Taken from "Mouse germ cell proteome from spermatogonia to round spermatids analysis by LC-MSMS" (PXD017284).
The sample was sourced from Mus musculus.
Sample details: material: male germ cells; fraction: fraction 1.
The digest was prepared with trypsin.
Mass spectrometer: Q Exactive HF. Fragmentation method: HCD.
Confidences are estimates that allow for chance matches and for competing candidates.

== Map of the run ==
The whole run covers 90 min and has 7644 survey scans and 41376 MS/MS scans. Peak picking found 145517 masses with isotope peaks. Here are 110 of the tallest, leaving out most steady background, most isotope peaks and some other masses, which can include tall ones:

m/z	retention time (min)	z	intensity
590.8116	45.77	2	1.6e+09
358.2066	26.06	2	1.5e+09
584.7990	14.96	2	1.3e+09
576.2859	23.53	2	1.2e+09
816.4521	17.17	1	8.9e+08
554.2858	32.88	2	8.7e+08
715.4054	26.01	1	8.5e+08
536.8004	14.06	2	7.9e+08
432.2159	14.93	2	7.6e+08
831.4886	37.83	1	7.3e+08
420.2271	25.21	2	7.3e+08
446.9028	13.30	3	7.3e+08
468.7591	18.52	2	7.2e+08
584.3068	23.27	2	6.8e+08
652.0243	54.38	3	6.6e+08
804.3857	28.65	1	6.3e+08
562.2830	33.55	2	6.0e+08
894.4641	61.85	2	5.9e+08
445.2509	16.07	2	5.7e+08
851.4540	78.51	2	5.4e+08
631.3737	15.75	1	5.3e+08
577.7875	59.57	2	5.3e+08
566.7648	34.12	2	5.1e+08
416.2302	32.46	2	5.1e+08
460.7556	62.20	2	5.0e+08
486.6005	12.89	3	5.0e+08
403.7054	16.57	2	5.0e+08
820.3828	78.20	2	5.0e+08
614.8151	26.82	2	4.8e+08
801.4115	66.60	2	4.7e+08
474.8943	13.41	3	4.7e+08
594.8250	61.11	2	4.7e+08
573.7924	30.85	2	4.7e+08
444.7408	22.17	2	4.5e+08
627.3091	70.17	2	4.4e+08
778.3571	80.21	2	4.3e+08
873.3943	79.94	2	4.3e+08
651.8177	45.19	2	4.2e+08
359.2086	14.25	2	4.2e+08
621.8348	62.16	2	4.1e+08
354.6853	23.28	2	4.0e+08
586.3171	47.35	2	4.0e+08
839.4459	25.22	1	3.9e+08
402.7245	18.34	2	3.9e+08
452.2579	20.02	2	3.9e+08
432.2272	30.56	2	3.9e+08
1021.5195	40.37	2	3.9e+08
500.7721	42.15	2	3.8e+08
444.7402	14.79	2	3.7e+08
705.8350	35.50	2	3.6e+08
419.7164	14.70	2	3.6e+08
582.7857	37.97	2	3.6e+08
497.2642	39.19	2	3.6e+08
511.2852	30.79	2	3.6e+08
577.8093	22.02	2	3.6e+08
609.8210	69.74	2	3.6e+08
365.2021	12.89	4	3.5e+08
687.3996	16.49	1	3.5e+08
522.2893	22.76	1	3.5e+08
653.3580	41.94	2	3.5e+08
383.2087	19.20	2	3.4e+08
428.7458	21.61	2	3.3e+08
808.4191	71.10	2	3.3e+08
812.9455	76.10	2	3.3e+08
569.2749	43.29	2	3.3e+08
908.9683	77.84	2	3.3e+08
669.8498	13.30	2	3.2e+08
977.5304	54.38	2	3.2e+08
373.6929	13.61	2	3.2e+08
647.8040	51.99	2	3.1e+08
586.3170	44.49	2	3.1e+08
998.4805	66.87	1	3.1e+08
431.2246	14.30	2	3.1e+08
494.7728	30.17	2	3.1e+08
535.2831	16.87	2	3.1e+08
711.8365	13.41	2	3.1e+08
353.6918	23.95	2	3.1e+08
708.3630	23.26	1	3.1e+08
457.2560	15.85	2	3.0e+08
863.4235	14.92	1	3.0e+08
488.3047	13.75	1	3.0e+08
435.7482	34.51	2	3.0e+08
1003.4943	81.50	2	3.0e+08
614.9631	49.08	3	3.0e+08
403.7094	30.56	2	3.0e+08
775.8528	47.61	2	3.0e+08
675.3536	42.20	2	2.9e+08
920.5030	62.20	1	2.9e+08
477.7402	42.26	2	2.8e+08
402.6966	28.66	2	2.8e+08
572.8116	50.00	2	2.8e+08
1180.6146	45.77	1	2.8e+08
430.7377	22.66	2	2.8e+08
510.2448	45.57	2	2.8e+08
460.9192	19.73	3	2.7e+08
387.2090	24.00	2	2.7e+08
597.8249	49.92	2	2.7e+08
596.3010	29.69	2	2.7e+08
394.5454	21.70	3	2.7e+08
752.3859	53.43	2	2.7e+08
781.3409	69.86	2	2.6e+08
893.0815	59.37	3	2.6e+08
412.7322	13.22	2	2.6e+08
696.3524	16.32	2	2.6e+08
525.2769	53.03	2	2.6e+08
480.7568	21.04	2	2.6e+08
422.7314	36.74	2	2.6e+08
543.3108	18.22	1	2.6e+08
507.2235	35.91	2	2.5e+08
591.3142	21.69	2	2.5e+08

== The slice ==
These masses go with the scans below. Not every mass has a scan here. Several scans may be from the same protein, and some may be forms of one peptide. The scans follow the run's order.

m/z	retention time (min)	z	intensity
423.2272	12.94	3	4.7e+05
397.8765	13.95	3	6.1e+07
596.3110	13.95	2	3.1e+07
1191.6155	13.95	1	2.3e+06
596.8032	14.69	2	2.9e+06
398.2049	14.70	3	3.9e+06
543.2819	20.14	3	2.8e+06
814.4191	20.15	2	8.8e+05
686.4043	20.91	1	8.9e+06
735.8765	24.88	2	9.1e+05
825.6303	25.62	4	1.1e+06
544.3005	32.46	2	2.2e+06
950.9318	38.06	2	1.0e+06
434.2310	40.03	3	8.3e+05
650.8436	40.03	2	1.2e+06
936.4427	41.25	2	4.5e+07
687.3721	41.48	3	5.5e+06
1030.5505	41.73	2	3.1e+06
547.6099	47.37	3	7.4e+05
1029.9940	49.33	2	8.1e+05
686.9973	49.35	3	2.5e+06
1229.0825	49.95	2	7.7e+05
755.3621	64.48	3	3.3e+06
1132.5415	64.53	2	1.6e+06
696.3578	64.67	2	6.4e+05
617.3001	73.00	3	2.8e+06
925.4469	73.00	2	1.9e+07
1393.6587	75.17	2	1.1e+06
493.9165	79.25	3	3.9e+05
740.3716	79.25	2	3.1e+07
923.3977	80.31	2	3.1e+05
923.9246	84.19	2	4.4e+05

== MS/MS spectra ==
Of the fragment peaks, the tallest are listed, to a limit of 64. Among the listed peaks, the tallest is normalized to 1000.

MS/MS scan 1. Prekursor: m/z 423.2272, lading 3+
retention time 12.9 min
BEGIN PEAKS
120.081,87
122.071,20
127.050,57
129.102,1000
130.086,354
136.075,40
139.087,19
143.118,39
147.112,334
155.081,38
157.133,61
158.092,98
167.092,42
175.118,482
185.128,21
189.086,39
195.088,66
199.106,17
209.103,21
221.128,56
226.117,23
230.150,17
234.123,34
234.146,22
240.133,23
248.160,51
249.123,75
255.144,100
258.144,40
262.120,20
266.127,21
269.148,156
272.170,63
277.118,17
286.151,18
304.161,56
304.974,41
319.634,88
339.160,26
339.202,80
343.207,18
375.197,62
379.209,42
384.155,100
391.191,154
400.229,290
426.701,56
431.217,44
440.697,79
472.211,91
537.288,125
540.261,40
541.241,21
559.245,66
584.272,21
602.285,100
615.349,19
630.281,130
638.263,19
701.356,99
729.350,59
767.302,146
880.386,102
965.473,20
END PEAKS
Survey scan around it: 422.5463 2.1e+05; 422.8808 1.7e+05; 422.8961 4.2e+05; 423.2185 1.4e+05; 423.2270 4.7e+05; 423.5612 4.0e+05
Peak labels: 129.102 y(1)-H2O, 130.086 y(1)-NH3, 147.112 y(1), 767.302 b(6), 880.386 b(7), 384.155 b(6)++, 319.634 b(5)++, 440.697 b(7)++, 262.120 b(4)++, 638.263 b(5)
Call: HNRDDEIIKK
Confidence: secure

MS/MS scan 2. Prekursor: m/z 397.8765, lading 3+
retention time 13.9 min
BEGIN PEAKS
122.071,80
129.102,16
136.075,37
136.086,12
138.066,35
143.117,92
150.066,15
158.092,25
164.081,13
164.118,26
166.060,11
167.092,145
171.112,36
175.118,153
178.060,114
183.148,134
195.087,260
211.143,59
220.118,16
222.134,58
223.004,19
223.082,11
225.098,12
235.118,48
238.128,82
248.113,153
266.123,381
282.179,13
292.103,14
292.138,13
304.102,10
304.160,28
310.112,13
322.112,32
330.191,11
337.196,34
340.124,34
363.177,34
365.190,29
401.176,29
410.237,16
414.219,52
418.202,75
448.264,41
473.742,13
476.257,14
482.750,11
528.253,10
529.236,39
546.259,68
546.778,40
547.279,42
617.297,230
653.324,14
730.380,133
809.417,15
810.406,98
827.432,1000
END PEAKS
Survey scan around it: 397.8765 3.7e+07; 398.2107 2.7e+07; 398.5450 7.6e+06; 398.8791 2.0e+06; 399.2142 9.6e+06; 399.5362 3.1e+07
Peak labels: 827.432 y(7), 266.123 int. AGH, 195.087 int. GH, 617.297 y(5), 175.118 y(1), 167.092 int. GH-CO, 183.148 int. PL-CO, 730.380 y(6), 810.406 y(7)-NH3, 143.117 a(2), 418.202 y(3), 546.259 y(4), 211.143 int. PL, 414.219 y(7)++, 235.118 int. HP, 547.279 y(10)++ isotope, 546.778 y(10)++, 529.236 y(4)-NH3, 171.112 b(2), 363.177 int. AGHP, 337.196 a(4), 365.190 b(4), 401.176 y(3)-NH3, 304.160 y(2), 158.092 y(1)-NH3, 410.237 int. PLAQ, 809.417 y(7)-H2O, 653.324 int. PLAQNE, 473.742 y(8)-H2O++, 282.179 int. PLA, 292.138 int. GHP, 482.750 y(8)++, 528.253 y(4)-H2O
Call: VAGHPLAQNER
Confidence: secure

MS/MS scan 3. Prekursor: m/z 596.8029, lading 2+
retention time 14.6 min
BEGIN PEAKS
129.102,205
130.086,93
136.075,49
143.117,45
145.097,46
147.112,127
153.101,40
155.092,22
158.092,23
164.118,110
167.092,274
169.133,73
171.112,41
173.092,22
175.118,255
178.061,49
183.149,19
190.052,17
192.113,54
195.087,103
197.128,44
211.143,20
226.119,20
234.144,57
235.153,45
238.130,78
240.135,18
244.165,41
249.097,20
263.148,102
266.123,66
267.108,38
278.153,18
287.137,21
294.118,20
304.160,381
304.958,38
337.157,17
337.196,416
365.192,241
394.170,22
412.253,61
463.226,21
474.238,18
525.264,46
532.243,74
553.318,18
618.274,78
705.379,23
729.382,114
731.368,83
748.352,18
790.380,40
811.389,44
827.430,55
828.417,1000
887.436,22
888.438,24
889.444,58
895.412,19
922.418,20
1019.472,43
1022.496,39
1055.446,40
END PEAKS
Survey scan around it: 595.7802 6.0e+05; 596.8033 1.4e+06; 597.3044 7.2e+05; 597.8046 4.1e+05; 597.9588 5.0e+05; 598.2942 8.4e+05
Against scan 2, the neutral mass is about 0.98 Da heavier. The peaks in common include scan 2's b(2), b(4), y(1) and y(2). Shifted by that mass: that scan's y(6) to 731.368, y(7) to 828.417.
Peak labels: 828.417 y(7), 337.196 a(4), 304.160 y(2), 167.092 int. GH-CO, 175.118 y(1), 365.192 b(4), 195.087 int. GH, 731.368 y(6), 266.123 int. AGH, 889.444 b(9), 525.264 int. PLAQN(+0.98), 143.117 a(2), 811.389 y(7)-NH3, 171.112 b(2), 153.101 b(2)-H2O, 1022.496 y(9), 158.092 y(1)-NH3, 287.137 y(2)-NH3, 211.143 int. PL, 183.149 int. PL-CO, 474.238 y(8)-H2O++
Call: VAGHPLAQN(+0.98)ER
Confidence: secure

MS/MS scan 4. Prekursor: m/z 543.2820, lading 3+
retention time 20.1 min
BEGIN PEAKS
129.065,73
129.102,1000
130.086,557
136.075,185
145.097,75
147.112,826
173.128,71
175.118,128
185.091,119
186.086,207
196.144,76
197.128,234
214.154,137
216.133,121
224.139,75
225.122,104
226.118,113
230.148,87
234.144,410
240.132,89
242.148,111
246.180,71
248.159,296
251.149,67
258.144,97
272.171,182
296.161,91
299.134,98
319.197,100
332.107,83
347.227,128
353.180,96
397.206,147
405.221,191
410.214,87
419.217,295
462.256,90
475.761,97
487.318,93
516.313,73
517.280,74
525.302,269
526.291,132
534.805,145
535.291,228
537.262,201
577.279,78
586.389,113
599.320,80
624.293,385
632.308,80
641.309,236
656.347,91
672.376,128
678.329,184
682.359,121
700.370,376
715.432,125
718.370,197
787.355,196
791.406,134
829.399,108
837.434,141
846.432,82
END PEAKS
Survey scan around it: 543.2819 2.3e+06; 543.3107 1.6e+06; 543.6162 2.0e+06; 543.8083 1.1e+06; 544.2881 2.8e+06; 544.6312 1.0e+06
Peak labels: 129.102 y(1)-H2O, 147.112 y(1), 130.086 y(1)-NH3, 234.144 y(2), 700.370 b(7), 419.217 b(8)++, 641.309 b(12)++, 678.329 y(6), 837.434 b(8), 791.406 y(7), 526.291 b(10)++, 672.376 a(7), 347.227 y(3), 216.133 y(2)-H2O, 682.359 b(7)-H2O, 475.761 b(9)++, 258.144 int. VTG, 462.256 y(4), 240.132 int. VTG-H2O, 410.214 b(8)-H2O++, 332.107 int. TN(+0.98)D, 599.320 b(6), 632.308 b(12)-H2O++, 577.279 y(5), 517.280 b(10)-H2O++
Call: RGQVTGTHLTN(+0.98)DISK
Confidence: secure

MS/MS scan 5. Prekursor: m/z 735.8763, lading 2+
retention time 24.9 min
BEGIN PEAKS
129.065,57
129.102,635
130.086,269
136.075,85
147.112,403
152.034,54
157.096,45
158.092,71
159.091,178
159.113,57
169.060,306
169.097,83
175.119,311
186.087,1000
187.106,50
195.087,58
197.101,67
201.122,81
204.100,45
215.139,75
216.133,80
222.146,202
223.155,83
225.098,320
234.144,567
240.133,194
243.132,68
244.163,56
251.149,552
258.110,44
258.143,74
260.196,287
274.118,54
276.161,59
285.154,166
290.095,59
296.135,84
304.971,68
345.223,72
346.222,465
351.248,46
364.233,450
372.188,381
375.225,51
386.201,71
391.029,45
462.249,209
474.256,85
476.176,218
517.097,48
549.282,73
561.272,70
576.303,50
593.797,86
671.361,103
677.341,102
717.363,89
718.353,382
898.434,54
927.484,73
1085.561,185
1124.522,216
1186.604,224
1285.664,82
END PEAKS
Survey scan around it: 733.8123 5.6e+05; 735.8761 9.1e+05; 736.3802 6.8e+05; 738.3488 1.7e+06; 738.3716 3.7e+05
Relative to scan 4, this peptide measures about 157.09 Da lighter. The peaks in common include scan 4's y(1), y(2) and y(4).
Peak labels: 186.087 b(2), 129.102 y(1)-H2O, 234.144 y(2), 147.112 y(1), 169.060 b(2)-NH3, 130.086 y(1)-NH3, 1186.604 y(11), 1124.522 b(11), 462.249 y(4), 240.133 int. VTG-H2O, 1085.561 y(10), 285.154 b(3), 677.341 y(6), 593.797 y(11)++, 296.135 int. GTH, 1285.664 y(12), 216.133 y(2)-H2O, 258.143 int. VTG, 927.484 y(8), 158.092 a(2), 386.201 b(4), 576.303 y(5)
Call: GQVTGTHLTNDISK
Confidence: secure

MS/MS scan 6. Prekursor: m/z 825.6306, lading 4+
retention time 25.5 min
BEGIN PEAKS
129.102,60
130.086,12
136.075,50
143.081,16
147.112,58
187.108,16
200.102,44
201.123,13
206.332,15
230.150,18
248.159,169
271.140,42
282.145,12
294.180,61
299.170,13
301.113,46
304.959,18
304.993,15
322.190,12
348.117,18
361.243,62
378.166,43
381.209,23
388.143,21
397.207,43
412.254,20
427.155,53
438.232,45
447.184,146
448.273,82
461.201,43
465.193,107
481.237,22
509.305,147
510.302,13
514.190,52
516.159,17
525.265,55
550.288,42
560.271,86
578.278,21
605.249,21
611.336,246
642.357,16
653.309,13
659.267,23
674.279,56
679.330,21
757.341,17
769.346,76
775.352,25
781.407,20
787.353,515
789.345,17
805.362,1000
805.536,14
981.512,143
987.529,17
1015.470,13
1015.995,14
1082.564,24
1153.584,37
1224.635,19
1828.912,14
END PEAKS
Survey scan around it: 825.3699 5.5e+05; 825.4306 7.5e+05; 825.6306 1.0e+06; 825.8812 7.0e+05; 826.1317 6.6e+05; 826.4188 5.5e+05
Peak labels: 509.305 y(5), 129.102 y(1)-H2O, 147.112 y(1), 397.207 y(11)+++, 271.140 b(3), 412.254 y(4), 789.345 b(8), 143.081 b(2), 1015.470 y(20)++, 201.123 y(2)-NH3, 130.086 y(1)-NH3
Call: AAQC(+57.02)SVATGASGHAPASPDAQSSENQATHPPPAK as its M+1 isotope
Confidence: uncertain

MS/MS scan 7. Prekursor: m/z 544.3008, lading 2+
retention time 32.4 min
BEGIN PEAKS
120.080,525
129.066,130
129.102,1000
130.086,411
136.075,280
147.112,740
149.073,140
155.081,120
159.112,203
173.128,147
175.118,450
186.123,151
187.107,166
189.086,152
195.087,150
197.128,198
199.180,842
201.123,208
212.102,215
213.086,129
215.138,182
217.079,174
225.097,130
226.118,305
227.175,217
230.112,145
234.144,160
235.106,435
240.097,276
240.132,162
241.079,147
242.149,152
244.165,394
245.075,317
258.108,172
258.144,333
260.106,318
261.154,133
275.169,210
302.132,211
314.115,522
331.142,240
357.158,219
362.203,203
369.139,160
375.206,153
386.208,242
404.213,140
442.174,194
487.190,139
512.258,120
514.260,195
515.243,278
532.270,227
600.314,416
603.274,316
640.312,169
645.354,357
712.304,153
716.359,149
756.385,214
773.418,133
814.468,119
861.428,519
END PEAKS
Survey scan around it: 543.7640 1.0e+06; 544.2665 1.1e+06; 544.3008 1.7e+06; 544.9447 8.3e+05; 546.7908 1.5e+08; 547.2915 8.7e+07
Peak labels: 129.102 y(1)-H2O, 199.180 a(2), 147.112 y(1), 861.428 y(7), 130.086 y(1)-NH3, 227.175 b(2), 362.203 y(3), 261.154 y(2)
Call: LIEEQLTNK
Confidence: secure
Likely co-fragmented peptide: DFSHPQMPK [z=2] - 244.165 y(2), 375.206 y(3), 487.190 b(4), 600.314 y(5), 712.304 b(6)

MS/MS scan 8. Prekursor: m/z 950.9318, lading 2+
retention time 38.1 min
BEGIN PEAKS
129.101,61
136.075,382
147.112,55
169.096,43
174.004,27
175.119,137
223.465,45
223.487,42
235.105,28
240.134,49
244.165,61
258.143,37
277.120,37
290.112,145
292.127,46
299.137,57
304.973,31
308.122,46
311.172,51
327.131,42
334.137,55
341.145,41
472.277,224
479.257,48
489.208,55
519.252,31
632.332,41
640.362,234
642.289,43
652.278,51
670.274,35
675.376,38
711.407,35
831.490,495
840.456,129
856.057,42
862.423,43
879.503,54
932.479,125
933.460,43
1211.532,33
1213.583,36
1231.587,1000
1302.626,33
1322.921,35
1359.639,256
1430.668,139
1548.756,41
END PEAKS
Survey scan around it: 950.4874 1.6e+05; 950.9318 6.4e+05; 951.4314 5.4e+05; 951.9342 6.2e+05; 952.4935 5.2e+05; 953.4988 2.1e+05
Peak labels: 1231.587 y(11), 136.075 immonium Y, 1359.639 y(13), 290.112 b(3)-H2O, 1430.668 y(14), 175.119 y(1), 299.137 int. YY-CO, 652.278 b(7)-H2O, 308.122 b(3), 292.127 int. YAG, 862.423 y(7), 642.289 a(7), 169.096 int. AP, 327.131 int. YY, 632.332 y(5), 1213.583 y(11)-H2O, 670.274 b(7), 1302.626 y(12), 519.252 y(4), 235.105 int. YA
Call: GSYYAGAPSGQTELSQER
Confidence: secure

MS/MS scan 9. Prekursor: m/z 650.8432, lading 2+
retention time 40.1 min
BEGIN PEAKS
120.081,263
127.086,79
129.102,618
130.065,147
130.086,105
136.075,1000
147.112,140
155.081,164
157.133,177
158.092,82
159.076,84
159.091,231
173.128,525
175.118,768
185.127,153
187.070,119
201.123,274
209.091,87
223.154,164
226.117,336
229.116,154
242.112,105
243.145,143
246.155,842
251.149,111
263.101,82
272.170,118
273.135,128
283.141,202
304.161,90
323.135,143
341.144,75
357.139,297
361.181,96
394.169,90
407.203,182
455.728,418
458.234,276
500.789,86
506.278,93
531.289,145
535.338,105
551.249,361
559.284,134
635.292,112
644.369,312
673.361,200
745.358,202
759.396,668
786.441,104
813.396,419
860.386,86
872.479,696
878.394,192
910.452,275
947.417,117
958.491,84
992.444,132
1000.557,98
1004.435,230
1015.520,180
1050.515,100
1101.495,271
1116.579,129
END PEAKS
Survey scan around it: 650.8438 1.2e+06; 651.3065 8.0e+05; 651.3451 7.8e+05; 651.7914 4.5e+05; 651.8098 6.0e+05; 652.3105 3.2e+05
Peak labels: 175.118 y(1), 872.479 y(7), 759.396 y(6), 644.369 y(5), 531.289 y(4), 187.070 b(2), 304.161 y(2), 500.789 y(8)++, 159.076 a(2), 158.092 y(1)-NH3
Call: ADNKLDINLER
Confidence: secure

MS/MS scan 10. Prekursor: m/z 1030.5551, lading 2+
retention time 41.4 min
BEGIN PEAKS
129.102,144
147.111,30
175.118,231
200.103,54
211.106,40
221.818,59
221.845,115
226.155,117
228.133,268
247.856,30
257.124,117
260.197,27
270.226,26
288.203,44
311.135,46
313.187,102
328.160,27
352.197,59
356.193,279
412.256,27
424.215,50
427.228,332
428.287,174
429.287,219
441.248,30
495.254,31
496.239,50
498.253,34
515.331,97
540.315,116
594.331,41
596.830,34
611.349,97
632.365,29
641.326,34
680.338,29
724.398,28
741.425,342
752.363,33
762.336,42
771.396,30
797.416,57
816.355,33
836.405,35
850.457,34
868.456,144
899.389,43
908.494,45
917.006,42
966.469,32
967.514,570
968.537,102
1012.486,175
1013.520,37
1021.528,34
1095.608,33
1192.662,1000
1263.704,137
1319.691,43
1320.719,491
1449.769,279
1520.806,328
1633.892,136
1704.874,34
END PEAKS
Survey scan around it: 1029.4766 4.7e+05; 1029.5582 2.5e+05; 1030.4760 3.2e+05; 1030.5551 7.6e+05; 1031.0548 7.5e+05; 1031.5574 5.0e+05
Peak labels: 1192.662 y(10), 967.514 y(8), 1320.719 y(12), 741.425 y(6), 427.228 b(4), 1520.806 y(14), 356.193 b(3), 1449.769 y(13), 228.133 b(2), 175.118 y(1), 868.456 b(9), 1263.704 y(11), 1633.892 y(15), 226.155 int. PK, 257.124 int. QQ, 540.315 b(5), 313.187 int. QAL, 515.331 y(4), 611.349 b(6), 797.416 b(8), 200.103 int. QA, 908.494 y(17)-NH3++, 288.203 y(2), 1319.691 b(13), 917.006 y(17)++, 594.331 b(6)-NH3, 211.106 b(2)-NH3, 596.830 y(10)++, 850.457 b(9)-H2O, 1095.608 y(9), 441.248 int. QQAL, 632.365 y(11)++, 724.398 y(6)-NH3, 328.160 int. QQA
Call: VQQALAEGAPKPEPEQVIR
Confidence: secure

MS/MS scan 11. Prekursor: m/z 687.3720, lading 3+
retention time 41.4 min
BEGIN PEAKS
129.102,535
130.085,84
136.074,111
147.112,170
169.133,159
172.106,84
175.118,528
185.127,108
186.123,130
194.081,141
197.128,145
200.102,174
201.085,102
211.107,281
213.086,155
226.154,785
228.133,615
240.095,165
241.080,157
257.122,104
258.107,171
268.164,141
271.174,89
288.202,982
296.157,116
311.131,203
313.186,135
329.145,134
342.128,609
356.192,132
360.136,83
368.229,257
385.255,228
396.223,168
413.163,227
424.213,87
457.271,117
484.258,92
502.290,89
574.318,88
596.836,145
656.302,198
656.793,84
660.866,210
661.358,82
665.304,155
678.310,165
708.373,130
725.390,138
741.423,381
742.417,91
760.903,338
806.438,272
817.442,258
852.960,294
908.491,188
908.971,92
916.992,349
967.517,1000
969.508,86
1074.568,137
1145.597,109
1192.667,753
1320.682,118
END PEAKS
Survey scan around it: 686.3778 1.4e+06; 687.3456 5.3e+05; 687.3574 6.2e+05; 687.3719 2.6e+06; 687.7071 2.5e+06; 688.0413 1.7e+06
The same neutral mass as scan 10, in a different charge state and at about the same time. The peaks in common include scan 10's b(3), y(1), y(2), y(6), y(8), y(10), y(10)++ and y(17)++.
Peak labels: 967.517 y(8), 288.202 y(2), 226.154 int. PK, 1192.667 y(10), 228.133 b(2), 175.118 y(1), 741.423 y(6), 916.992 y(17)++, 760.903 y(14)++, 852.960 y(16)++, 211.107 b(2)-NH3, 817.442 y(15)++, 660.866 y(12)++, 200.102 int. QA, 258.107 int. EQ, 240.095 int. EQ-H2O, 596.836 y(10)++, 725.390 y(13)++, 313.186 int. QAL, 329.145 int. AEGA, 356.192 b(3), 185.127 int. AL, 257.122 int. QQ, 201.085 int. AE, 484.258 y(8)++, 271.174 y(2)-NH3, 172.106 int. QA-CO
Call: VQQALAEGAPKPEPEQVIR
Confidence: secure

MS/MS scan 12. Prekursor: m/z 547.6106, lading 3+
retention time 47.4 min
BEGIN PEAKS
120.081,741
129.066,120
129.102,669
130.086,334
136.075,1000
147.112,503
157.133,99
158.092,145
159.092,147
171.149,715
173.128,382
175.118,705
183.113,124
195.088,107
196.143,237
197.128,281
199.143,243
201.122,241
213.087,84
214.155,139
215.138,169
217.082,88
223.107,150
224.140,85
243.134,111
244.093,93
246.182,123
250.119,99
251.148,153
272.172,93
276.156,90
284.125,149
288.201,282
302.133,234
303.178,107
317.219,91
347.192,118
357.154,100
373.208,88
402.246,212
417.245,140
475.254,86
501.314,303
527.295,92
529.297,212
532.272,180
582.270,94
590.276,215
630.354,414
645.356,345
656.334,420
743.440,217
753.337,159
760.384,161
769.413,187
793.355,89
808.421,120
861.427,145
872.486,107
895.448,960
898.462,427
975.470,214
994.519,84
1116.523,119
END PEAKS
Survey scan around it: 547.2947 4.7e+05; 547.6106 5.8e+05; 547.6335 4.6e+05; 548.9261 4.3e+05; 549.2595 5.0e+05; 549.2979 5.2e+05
Peak labels: 175.118 y(1), 645.356 y(5), 288.201 y(2), 975.470 y(8), 529.297 b(5), 532.272 y(4), 760.384 y(6), 158.092 y(1)-NH3, 861.427 y(7), 417.245 y(3), 214.155 a(2), 224.140 b(2)-H2O
Call: QLLSSHNTDLDELR
Confidence: secure
Likely co-fragmented peptide: NYLHYSLYDQAEK [z=3] - 147.112 y(1), 276.156 y(2), 347.192 y(3), 590.276 y(5), 753.337 y(6), 1116.523 y(9)

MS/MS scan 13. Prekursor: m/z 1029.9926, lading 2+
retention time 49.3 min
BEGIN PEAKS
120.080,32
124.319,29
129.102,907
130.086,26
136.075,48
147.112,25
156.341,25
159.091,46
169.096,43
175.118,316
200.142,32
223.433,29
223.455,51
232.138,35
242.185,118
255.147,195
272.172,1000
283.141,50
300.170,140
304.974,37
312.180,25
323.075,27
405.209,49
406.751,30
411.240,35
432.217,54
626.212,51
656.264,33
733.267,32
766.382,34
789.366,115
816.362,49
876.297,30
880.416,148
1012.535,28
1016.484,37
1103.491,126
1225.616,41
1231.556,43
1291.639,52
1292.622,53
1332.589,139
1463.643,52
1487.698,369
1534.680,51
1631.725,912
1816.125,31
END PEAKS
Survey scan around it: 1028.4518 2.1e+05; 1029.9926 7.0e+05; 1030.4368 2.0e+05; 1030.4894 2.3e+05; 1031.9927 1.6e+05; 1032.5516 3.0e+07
Peak labels: 272.172 a(2), 1631.725 y(14), 175.118 y(1), 880.416 y(15)++, 300.170 b(2), 1332.589 y(11), 1103.491 y(9), 242.185 int. LK, 789.366 y(6), 432.217 y(3), 1463.643 y(12), 1534.680 y(13), 816.362 y(14)++, 159.091 immonium W, 1231.556 y(10), 169.096 int. PA, 411.240 b(3)-NH3
Call: WLKPAMTQAQDEVEQER
Confidence: secure

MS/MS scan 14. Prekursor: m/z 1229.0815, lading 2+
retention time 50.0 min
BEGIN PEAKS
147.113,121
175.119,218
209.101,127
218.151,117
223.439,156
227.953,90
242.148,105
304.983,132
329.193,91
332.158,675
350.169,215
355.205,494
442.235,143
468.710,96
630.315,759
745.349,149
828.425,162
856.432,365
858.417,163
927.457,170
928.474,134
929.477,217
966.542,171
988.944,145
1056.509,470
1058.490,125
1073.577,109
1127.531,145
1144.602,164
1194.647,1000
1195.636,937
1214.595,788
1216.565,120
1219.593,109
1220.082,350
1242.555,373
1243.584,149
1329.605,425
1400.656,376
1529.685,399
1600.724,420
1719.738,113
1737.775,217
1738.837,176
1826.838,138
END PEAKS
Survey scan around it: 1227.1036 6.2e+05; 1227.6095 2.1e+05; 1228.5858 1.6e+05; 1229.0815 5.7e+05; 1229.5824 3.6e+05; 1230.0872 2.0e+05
Peak labels: 1214.595 y(12), 630.315 y(6), 332.158 b(3)-H2O, 355.205 y(3), 1056.509 b(9), 1329.605 y(13), 1600.724 y(16), 1529.685 y(15), 1400.656 y(14), 1242.555 b(11), 856.432 b(7), 1220.082 p-NH3++, 1737.775 y(17), 929.477 y(9), 350.169 b(3), 927.457 b(8), 858.417 y(8), 828.425 a(7), 745.349 y(7), 988.944 y(19)-NH3++, 1127.531 b(10), 442.235 y(4), 1826.838 b(17), 209.101 int. HA, 1058.490 y(10), 147.113 y(1), 218.151 y(2), 1219.593 p-H2O++, 242.148 int. LQ
Call: YSVLQQHAEADGVEALDSTSHAK as its M+1 isotope
Confidence: secure

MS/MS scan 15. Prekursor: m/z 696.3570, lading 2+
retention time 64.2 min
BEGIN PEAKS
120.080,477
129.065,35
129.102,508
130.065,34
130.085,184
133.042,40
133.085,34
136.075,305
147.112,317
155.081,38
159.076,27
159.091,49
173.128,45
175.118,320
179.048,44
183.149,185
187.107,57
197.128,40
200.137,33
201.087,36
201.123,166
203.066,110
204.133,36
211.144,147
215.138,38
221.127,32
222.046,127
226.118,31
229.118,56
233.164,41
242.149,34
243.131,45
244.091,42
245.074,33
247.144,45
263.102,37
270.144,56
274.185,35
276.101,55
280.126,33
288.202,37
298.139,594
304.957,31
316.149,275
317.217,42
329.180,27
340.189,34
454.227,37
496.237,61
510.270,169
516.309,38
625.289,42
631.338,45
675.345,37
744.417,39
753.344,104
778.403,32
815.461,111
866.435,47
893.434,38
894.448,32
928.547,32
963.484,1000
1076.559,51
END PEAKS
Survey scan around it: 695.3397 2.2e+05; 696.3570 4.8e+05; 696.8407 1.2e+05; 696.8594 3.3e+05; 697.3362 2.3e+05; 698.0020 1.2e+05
Peak labels: 963.484 y(8), 298.139 b(3)-H2O, 175.118 y(1), 136.075 immonium Y, 316.149 b(3), 183.149 int. LP-CO, 510.270 y(4), 201.123 int. SL, 211.144 int. LP, 203.066 b(2), 753.344 y(6), 1076.559 y(9), 866.435 y(7), 173.128 int. SL-CO, 625.289 y(5), 244.091 int. QD, 454.227 int. PLQD, 242.149 int. LQ
Call: DSLLPLQDTAYR
Confidence: secure

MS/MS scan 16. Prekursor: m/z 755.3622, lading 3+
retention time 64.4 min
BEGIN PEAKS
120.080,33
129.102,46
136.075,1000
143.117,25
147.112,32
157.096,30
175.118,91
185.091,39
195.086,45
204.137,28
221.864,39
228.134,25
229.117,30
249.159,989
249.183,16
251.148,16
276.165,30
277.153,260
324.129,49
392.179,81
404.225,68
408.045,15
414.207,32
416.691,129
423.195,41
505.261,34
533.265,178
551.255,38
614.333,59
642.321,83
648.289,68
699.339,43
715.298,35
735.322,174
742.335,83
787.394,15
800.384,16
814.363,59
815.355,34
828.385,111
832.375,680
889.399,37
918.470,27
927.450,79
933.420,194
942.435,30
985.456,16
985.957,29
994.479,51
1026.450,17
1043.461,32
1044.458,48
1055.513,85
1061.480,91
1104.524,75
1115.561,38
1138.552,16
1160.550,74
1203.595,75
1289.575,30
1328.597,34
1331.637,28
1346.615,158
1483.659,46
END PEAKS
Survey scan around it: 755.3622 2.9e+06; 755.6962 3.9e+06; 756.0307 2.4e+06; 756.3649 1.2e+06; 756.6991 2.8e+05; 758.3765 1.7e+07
Peak labels: 136.075 immonium Y, 249.159 a(2), 832.375 y(7), 277.153 b(2), 933.420 y(8), 533.265 y(4), 735.322 y(6), 1346.615 y(12), 416.691 y(7)++, 1061.480 y(9), 175.118 y(1), 742.335 y(13)++, 392.179 int. LDY, 1203.595 b(10), 1104.524 b(9), 1160.550 y(10), 404.225 y(3), 648.289 y(5), 814.363 y(7)-H2O, 994.479 y(17)++, 324.129 int. HGE, 1044.458 y(9)-NH3, 1483.659 y(13), 195.086 int. HG, 423.195 int. HGEV, 185.091 int. PS, 815.355 y(7)-NH3, 505.261 b(4), 1328.597 y(12)-H2O, 1043.461 y(9)-H2O, 1289.575 y(11), 229.117 int. LD, 276.165 y(2), 157.096 int. PS-CO, 985.957 b(17)-H2O++, 1331.637 b(11), 918.470 b(7), 228.134 int. VQ, 251.148 int. LH, 985.456 y(17)-H2O++, 800.384 b(14)-NH3++
Call: YILDYLHGEVQTPSDEQTR
Confidence: secure

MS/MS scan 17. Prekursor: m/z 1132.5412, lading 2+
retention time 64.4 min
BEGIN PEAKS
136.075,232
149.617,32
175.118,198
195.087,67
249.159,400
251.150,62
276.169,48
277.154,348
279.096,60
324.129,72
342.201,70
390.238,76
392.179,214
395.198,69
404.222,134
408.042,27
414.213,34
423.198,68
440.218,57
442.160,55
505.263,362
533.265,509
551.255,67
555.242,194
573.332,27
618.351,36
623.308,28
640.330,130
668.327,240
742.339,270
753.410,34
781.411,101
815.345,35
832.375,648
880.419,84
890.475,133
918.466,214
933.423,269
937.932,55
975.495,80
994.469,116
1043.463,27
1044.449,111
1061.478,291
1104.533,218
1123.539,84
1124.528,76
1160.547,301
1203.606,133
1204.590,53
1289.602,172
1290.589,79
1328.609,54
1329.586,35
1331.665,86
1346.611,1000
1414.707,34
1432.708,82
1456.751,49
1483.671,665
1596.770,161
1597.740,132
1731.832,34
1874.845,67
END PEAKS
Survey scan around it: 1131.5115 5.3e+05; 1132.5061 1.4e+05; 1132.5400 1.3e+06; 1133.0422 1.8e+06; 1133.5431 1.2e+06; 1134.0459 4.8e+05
The same neutral mass as scan 16, at another charge and at about the same time. The peaks in common include that scan's y(8), y(9), y(10), y(11), y(12), y(13), y(13)++ and y(17)++.
Peak labels: 1346.611 y(12), 1483.671 y(13), 832.375 y(7), 533.265 y(4), 249.159 a(2), 505.263 b(4), 277.154 b(2), 1160.547 y(10), 1061.478 y(9), 742.339 y(13)++, 933.423 y(8), 668.327 b(5), 136.075 immonium Y, 1104.533 b(9), 392.179 int. LDY, 918.466 b(7), 175.118 y(1), 1289.602 y(11), 1596.770 y(14), 404.222 y(3), 1203.606 b(10), 890.475 a(7), 640.330 a(5), 994.469 y(17)++, 1044.449 y(9)-NH3, 781.411 b(6), 1331.665 b(11), 880.419 y(15)++, 1123.539 p-H2O++, 1432.708 b(12), 975.495 b(8), 390.238 b(3), 324.129 int. HGE, 342.201 int. ILD, 423.198 int. HGEV, 1874.845 y(16), 195.087 int. HG, 251.150 int. LH, 279.096 int. DY, 937.932 y(16)++, 1328.609 y(12)-H2O, 276.169 y(2), 815.345 y(7)-NH3, 1329.586 y(12)-NH3, 753.410 a(6), 414.213 int. YLH, 1414.707 b(12)-H2O, 1731.832 b(15), 1043.463 y(9)-H2O
Call: YILDYLHGEVQTPSDEQTR
Confidence: secure

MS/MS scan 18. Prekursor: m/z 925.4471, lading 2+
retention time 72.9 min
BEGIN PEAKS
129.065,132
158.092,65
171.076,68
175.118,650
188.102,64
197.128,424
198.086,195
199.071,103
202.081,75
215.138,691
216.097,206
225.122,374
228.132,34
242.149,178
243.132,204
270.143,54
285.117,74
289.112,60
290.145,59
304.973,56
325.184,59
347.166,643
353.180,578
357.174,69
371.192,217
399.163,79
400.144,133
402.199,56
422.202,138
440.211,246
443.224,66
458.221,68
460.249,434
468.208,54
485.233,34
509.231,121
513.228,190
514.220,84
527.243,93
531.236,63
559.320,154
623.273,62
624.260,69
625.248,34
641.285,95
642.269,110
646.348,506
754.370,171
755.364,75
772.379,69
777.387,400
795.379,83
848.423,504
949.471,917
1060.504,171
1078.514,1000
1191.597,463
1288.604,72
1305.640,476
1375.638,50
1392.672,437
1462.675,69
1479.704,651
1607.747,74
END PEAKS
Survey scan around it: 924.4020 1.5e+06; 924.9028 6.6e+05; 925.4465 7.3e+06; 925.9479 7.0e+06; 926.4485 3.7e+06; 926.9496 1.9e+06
Peak labels: 1078.514 y(10), 949.471 y(9), 215.138 a(2), 1479.704 y(14), 175.118 y(1), 347.166 y(3), 353.180 b(3)-H2O, 646.348 y(6), 848.423 y(8), 1305.640 y(12), 1191.597 y(11), 1392.672 y(13), 460.249 y(4), 777.387 y(7), 225.122 b(2)-H2O, 440.211 b(4)-H2O, 371.192 b(3), 216.097 int. QS, 243.132 b(2), 198.086 int. QS-H2O, 242.149 int. IQ, 1060.504 y(10)-H2O, 754.370 b(7)-H2O, 559.320 y(5), 642.269 b(6)-NH3, 641.285 b(6)-H2O, 527.243 b(5)-H2O, 795.379 y(15)-H2O++, 202.081 int. SN, 1607.747 y(15), 1288.604 y(12)-NH3, 1462.675 y(14)-NH3, 772.379 b(7), 357.174 int. NLE, 458.221 b(4), 443.224 y(4)-NH3, 158.092 y(1)-NH3, 188.102 int. QS-CO, 289.112 int. SSN, 290.145 y(2), 402.199 int. SSNL, 1375.638 y(13)-NH3, 228.132 int. NL
Call: EIQSSNLETAMSVIGDR
Confidence: secure

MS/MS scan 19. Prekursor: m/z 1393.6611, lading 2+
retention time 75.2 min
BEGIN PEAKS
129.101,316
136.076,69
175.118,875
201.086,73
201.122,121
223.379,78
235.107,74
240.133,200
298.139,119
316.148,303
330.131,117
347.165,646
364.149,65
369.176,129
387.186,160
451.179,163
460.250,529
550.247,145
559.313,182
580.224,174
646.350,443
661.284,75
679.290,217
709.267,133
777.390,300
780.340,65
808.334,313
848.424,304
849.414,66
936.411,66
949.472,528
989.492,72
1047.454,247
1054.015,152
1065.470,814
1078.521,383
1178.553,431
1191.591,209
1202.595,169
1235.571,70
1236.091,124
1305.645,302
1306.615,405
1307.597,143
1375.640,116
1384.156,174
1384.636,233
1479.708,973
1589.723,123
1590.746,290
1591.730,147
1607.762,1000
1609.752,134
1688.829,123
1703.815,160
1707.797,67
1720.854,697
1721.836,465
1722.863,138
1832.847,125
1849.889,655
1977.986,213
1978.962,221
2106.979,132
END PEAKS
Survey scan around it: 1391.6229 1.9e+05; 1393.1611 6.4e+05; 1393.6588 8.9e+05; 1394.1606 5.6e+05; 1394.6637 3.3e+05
Peak labels: 1607.762 y(15), 1479.708 y(14), 175.118 y(1), 1065.470 b(9), 1720.854 y(16), 1849.889 y(17), 347.165 y(3), 460.250 y(4), 949.472 y(9), 646.350 y(6), 1178.553 b(10), 1306.615 b(11), 1078.521 y(10), 808.334 b(7), 848.424 y(8), 316.148 b(3), 1305.645 y(12), 777.390 y(7), 1590.746 y(15)-NH3, 1047.454 b(9)-H2O, 1384.636 p-NH3++, 679.290 b(6), 1977.986 y(18), 1191.591 y(11), 559.313 y(5), 1384.156 p-H2O++, 451.179 int. TDYA, 1703.815 y(16)-NH3, 387.186 int. EEK, 1054.015 y(19)++, 550.247 b(5), 369.176 int. EEK-H2O, 1832.847 y(17)-NH3, 201.122 b(2), 298.139 b(3)-H2O, 330.131 int. AEE, 1375.640 b(12)-H2O, 661.284 b(6)-H2O, 235.107 int. YA, 201.086 int. AE, 989.492 y(18)++, 136.076 immonium Y, 1707.797 b(15), 780.340 a(7), 364.149 int. YAE
Call: VTDYAEEKEIQSSNLETAMSVIGDR as its M+1 isotope
Confidence: secure

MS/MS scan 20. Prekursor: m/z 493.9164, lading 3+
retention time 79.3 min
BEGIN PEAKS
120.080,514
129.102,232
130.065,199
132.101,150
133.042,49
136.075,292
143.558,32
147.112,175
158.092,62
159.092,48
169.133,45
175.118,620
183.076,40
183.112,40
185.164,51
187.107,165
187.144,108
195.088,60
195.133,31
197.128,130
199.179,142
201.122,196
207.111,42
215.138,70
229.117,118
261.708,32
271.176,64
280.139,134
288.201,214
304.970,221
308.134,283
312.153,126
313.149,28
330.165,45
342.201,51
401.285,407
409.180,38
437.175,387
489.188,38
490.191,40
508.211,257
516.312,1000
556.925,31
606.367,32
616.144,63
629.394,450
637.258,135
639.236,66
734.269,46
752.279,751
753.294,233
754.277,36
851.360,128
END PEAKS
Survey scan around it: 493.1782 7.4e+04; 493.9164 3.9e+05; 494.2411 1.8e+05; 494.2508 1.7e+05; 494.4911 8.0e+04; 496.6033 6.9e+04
Peak labels: 516.312 y(4), 752.279 b(7), 175.118 y(1), 629.394 y(5), 401.285 y(3), 437.175 b(4), 308.134 b(3), 508.211 b(5), 288.201 y(2), 201.122 int. LD-CO, 637.258 b(6), 280.139 a(3), 229.117 int. LD, 271.176 y(2)-NH3, 158.092 y(1)-NH3, 195.088 int. GH, 342.201 int. LDI, 734.269 b(7)-H2O, 409.180 a(4)
Call: (+42.01)-AGHEAEDVLDILR
Confidence: secure

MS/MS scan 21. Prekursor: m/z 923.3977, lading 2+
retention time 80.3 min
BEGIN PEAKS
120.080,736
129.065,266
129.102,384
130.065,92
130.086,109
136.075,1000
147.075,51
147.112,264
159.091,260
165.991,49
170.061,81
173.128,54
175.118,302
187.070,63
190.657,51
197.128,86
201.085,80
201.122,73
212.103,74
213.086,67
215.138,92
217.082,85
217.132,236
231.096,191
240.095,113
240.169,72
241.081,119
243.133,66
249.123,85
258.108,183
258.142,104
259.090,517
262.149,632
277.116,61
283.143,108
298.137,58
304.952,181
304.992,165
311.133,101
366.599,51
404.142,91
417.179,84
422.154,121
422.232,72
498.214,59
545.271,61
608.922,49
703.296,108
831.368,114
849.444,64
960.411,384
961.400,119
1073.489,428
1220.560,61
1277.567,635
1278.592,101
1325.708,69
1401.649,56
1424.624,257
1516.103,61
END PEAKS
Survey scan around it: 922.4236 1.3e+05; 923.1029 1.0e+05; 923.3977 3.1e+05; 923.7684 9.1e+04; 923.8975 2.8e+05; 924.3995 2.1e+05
Peak labels: 136.075 immonium Y, 120.080 immonium F, 1277.567 y(10), 262.149 y(2), 259.090 b(2), 1073.489 y(8), 960.411 y(7), 175.118 y(1), 1424.624 y(11), 231.096 a(2), 258.108 int. EQ, 422.154 b(3), 241.081 b(2)-H2O, 831.368 y(6), 240.095 int. EQ-H2O, 703.296 y(5), 215.138 int. IE-CO, 404.142 b(3)-H2O, 243.133 int. IE, 1220.560 y(9)
Call: EEYFGFIEQYYDSR
Confidence: secure

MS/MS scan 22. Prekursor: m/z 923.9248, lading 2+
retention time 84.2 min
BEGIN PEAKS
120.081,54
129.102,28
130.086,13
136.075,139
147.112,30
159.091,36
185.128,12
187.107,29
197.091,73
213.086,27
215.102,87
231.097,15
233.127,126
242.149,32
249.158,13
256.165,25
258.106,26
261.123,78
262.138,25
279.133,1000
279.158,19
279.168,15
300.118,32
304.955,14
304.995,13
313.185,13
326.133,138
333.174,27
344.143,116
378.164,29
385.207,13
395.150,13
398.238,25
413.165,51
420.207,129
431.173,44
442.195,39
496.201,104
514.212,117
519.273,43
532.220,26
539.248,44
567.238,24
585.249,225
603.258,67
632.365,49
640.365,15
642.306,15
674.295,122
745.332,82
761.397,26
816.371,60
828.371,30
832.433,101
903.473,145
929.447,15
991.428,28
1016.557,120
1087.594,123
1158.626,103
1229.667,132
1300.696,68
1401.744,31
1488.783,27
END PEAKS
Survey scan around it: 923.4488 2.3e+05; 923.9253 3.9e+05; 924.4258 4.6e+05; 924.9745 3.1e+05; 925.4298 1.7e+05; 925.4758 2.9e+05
Peak labels: 279.133 y(2), 136.075 immonium Y, 261.123 y(2)-H2O, 120.081 immonium F, 539.248 y(4), 442.195 y(3), 828.371 b(8), 991.428 b(9), 256.165 b(3), 642.306 b(6), 313.185 int. ALQ
Call: AALQEEADYFGIPYPY
Confidence: probable

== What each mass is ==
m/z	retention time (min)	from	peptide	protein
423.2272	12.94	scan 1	HNRDDEIIKK	Ift70a1
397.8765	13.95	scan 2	VAGHPLAQNER	Snx3
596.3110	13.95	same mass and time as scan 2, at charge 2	VAGHPLAQNER	Snx3
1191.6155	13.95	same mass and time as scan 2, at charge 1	VAGHPLAQNER	Snx3
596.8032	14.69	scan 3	VAGHPLAQN(+0.98)ER	Snx3
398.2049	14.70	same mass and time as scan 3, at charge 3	VAGHPLAQN(+0.98)ER	Snx3
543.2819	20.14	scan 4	RGQVTGTHLTN(+0.98)DISK	Nsdhl
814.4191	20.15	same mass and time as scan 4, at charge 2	RGQVTGTHLTN(+0.98)DISK	Nsdhl
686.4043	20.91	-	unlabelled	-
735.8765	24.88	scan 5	GQVTGTHLTNDISK	Nsdhl
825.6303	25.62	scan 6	AAQC(+57.02)SVATGASGHAPASPDAQSSENQATHPPPAK as its M+1 isotope (uncertain)	Kctd18, if the peptide is right
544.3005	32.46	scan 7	LIEEQLTNK	Fam193a
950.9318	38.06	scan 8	GSYYAGAPSGQTELSQER	Ahdc1
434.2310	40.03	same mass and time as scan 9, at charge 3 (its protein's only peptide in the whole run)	ADNKLDINLER	Ccdc90b (rests on one peptide)
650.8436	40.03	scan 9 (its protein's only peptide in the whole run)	ADNKLDINLER	Ccdc90b (rests on one peptide)
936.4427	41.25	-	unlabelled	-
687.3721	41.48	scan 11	VQQALAEGAPKPEPEQVIR	a variant or close relative of Dtx2
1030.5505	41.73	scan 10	VQQALAEGAPKPEPEQVIR	a variant or close relative of Dtx2
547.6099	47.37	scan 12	QLLSSHNTDLDELR	Tbc1d22b
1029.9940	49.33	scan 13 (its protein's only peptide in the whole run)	WLKPAMTQAQDEVEQER	Fchsd1 (rests on one peptide)
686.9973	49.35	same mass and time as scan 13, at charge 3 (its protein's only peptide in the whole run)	WLKPAMTQAQDEVEQER	Fchsd1 (rests on one peptide)
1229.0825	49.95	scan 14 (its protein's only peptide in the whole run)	YSVLQQHAEADGVEALDSTSHAK as its M+1 isotope	Sort1 (rests on one peptide)
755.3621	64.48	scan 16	YILDYLHGEVQTPSDEQTR	Kctd18
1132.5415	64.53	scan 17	YILDYLHGEVQTPSDEQTR	Kctd18
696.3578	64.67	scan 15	DSLLPLQDTAYR	Ahdc1
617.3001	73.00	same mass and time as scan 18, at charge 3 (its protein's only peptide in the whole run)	EIQSSNLETAMSVIGDR	Hypk (rests on one peptide)
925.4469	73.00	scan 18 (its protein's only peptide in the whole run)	EIQSSNLETAMSVIGDR	Hypk (rests on one peptide)
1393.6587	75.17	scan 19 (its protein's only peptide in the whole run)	VTDYAEEKEIQSSNLETAMSVIGDR as its M+1 isotope	Hypk (rests on one peptide)
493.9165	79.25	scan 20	(+42.01)-AGHEAEDVLDILR	Kctd18
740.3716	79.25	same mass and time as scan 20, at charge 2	(+42.01)-AGHEAEDVLDILR	Kctd18
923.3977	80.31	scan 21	EEYFGFIEQYYDSR	Tbc1d22b
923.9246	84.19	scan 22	AALQEEADYFGIPYPY	Kctd18

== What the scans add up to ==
- Scans 4 and 5: 2 peptides of Sterol-4-alpha-carboxylate 3-dehydrogenase, decarboxylating (Nsdhl, Q9R1J0). These scans cover residues 11-25 of its 362 residues.
- Scans 8 and 15: 2 peptides of Transcription factor Gibbin (Ahdc1, Q6PAL7). These scans cover residues 811-828 and 1545-1556 of its 1594 residues.
- Scans 12 and 21: 2 peptides of TBC1 domain family, member 22B (Tbc1d22b, Q80VE5). These scans cover residues 191-204 and 243-256 of its 505 residues.
- Scans 16, 17, 20 and 22: 3 peptides of Potassium channel tetramerisation domain containing 18 (Kctd18, E0CZ26). These scans cover residues 14-26 and 78-112 of its 429 residues. Scan 6 may belong here too.
- Scans 18 and 19: 2 peptides of Huntingtin-interacting protein K (Hypk, Q9CR41). These scans cover residues 38-62 of its 121 residues.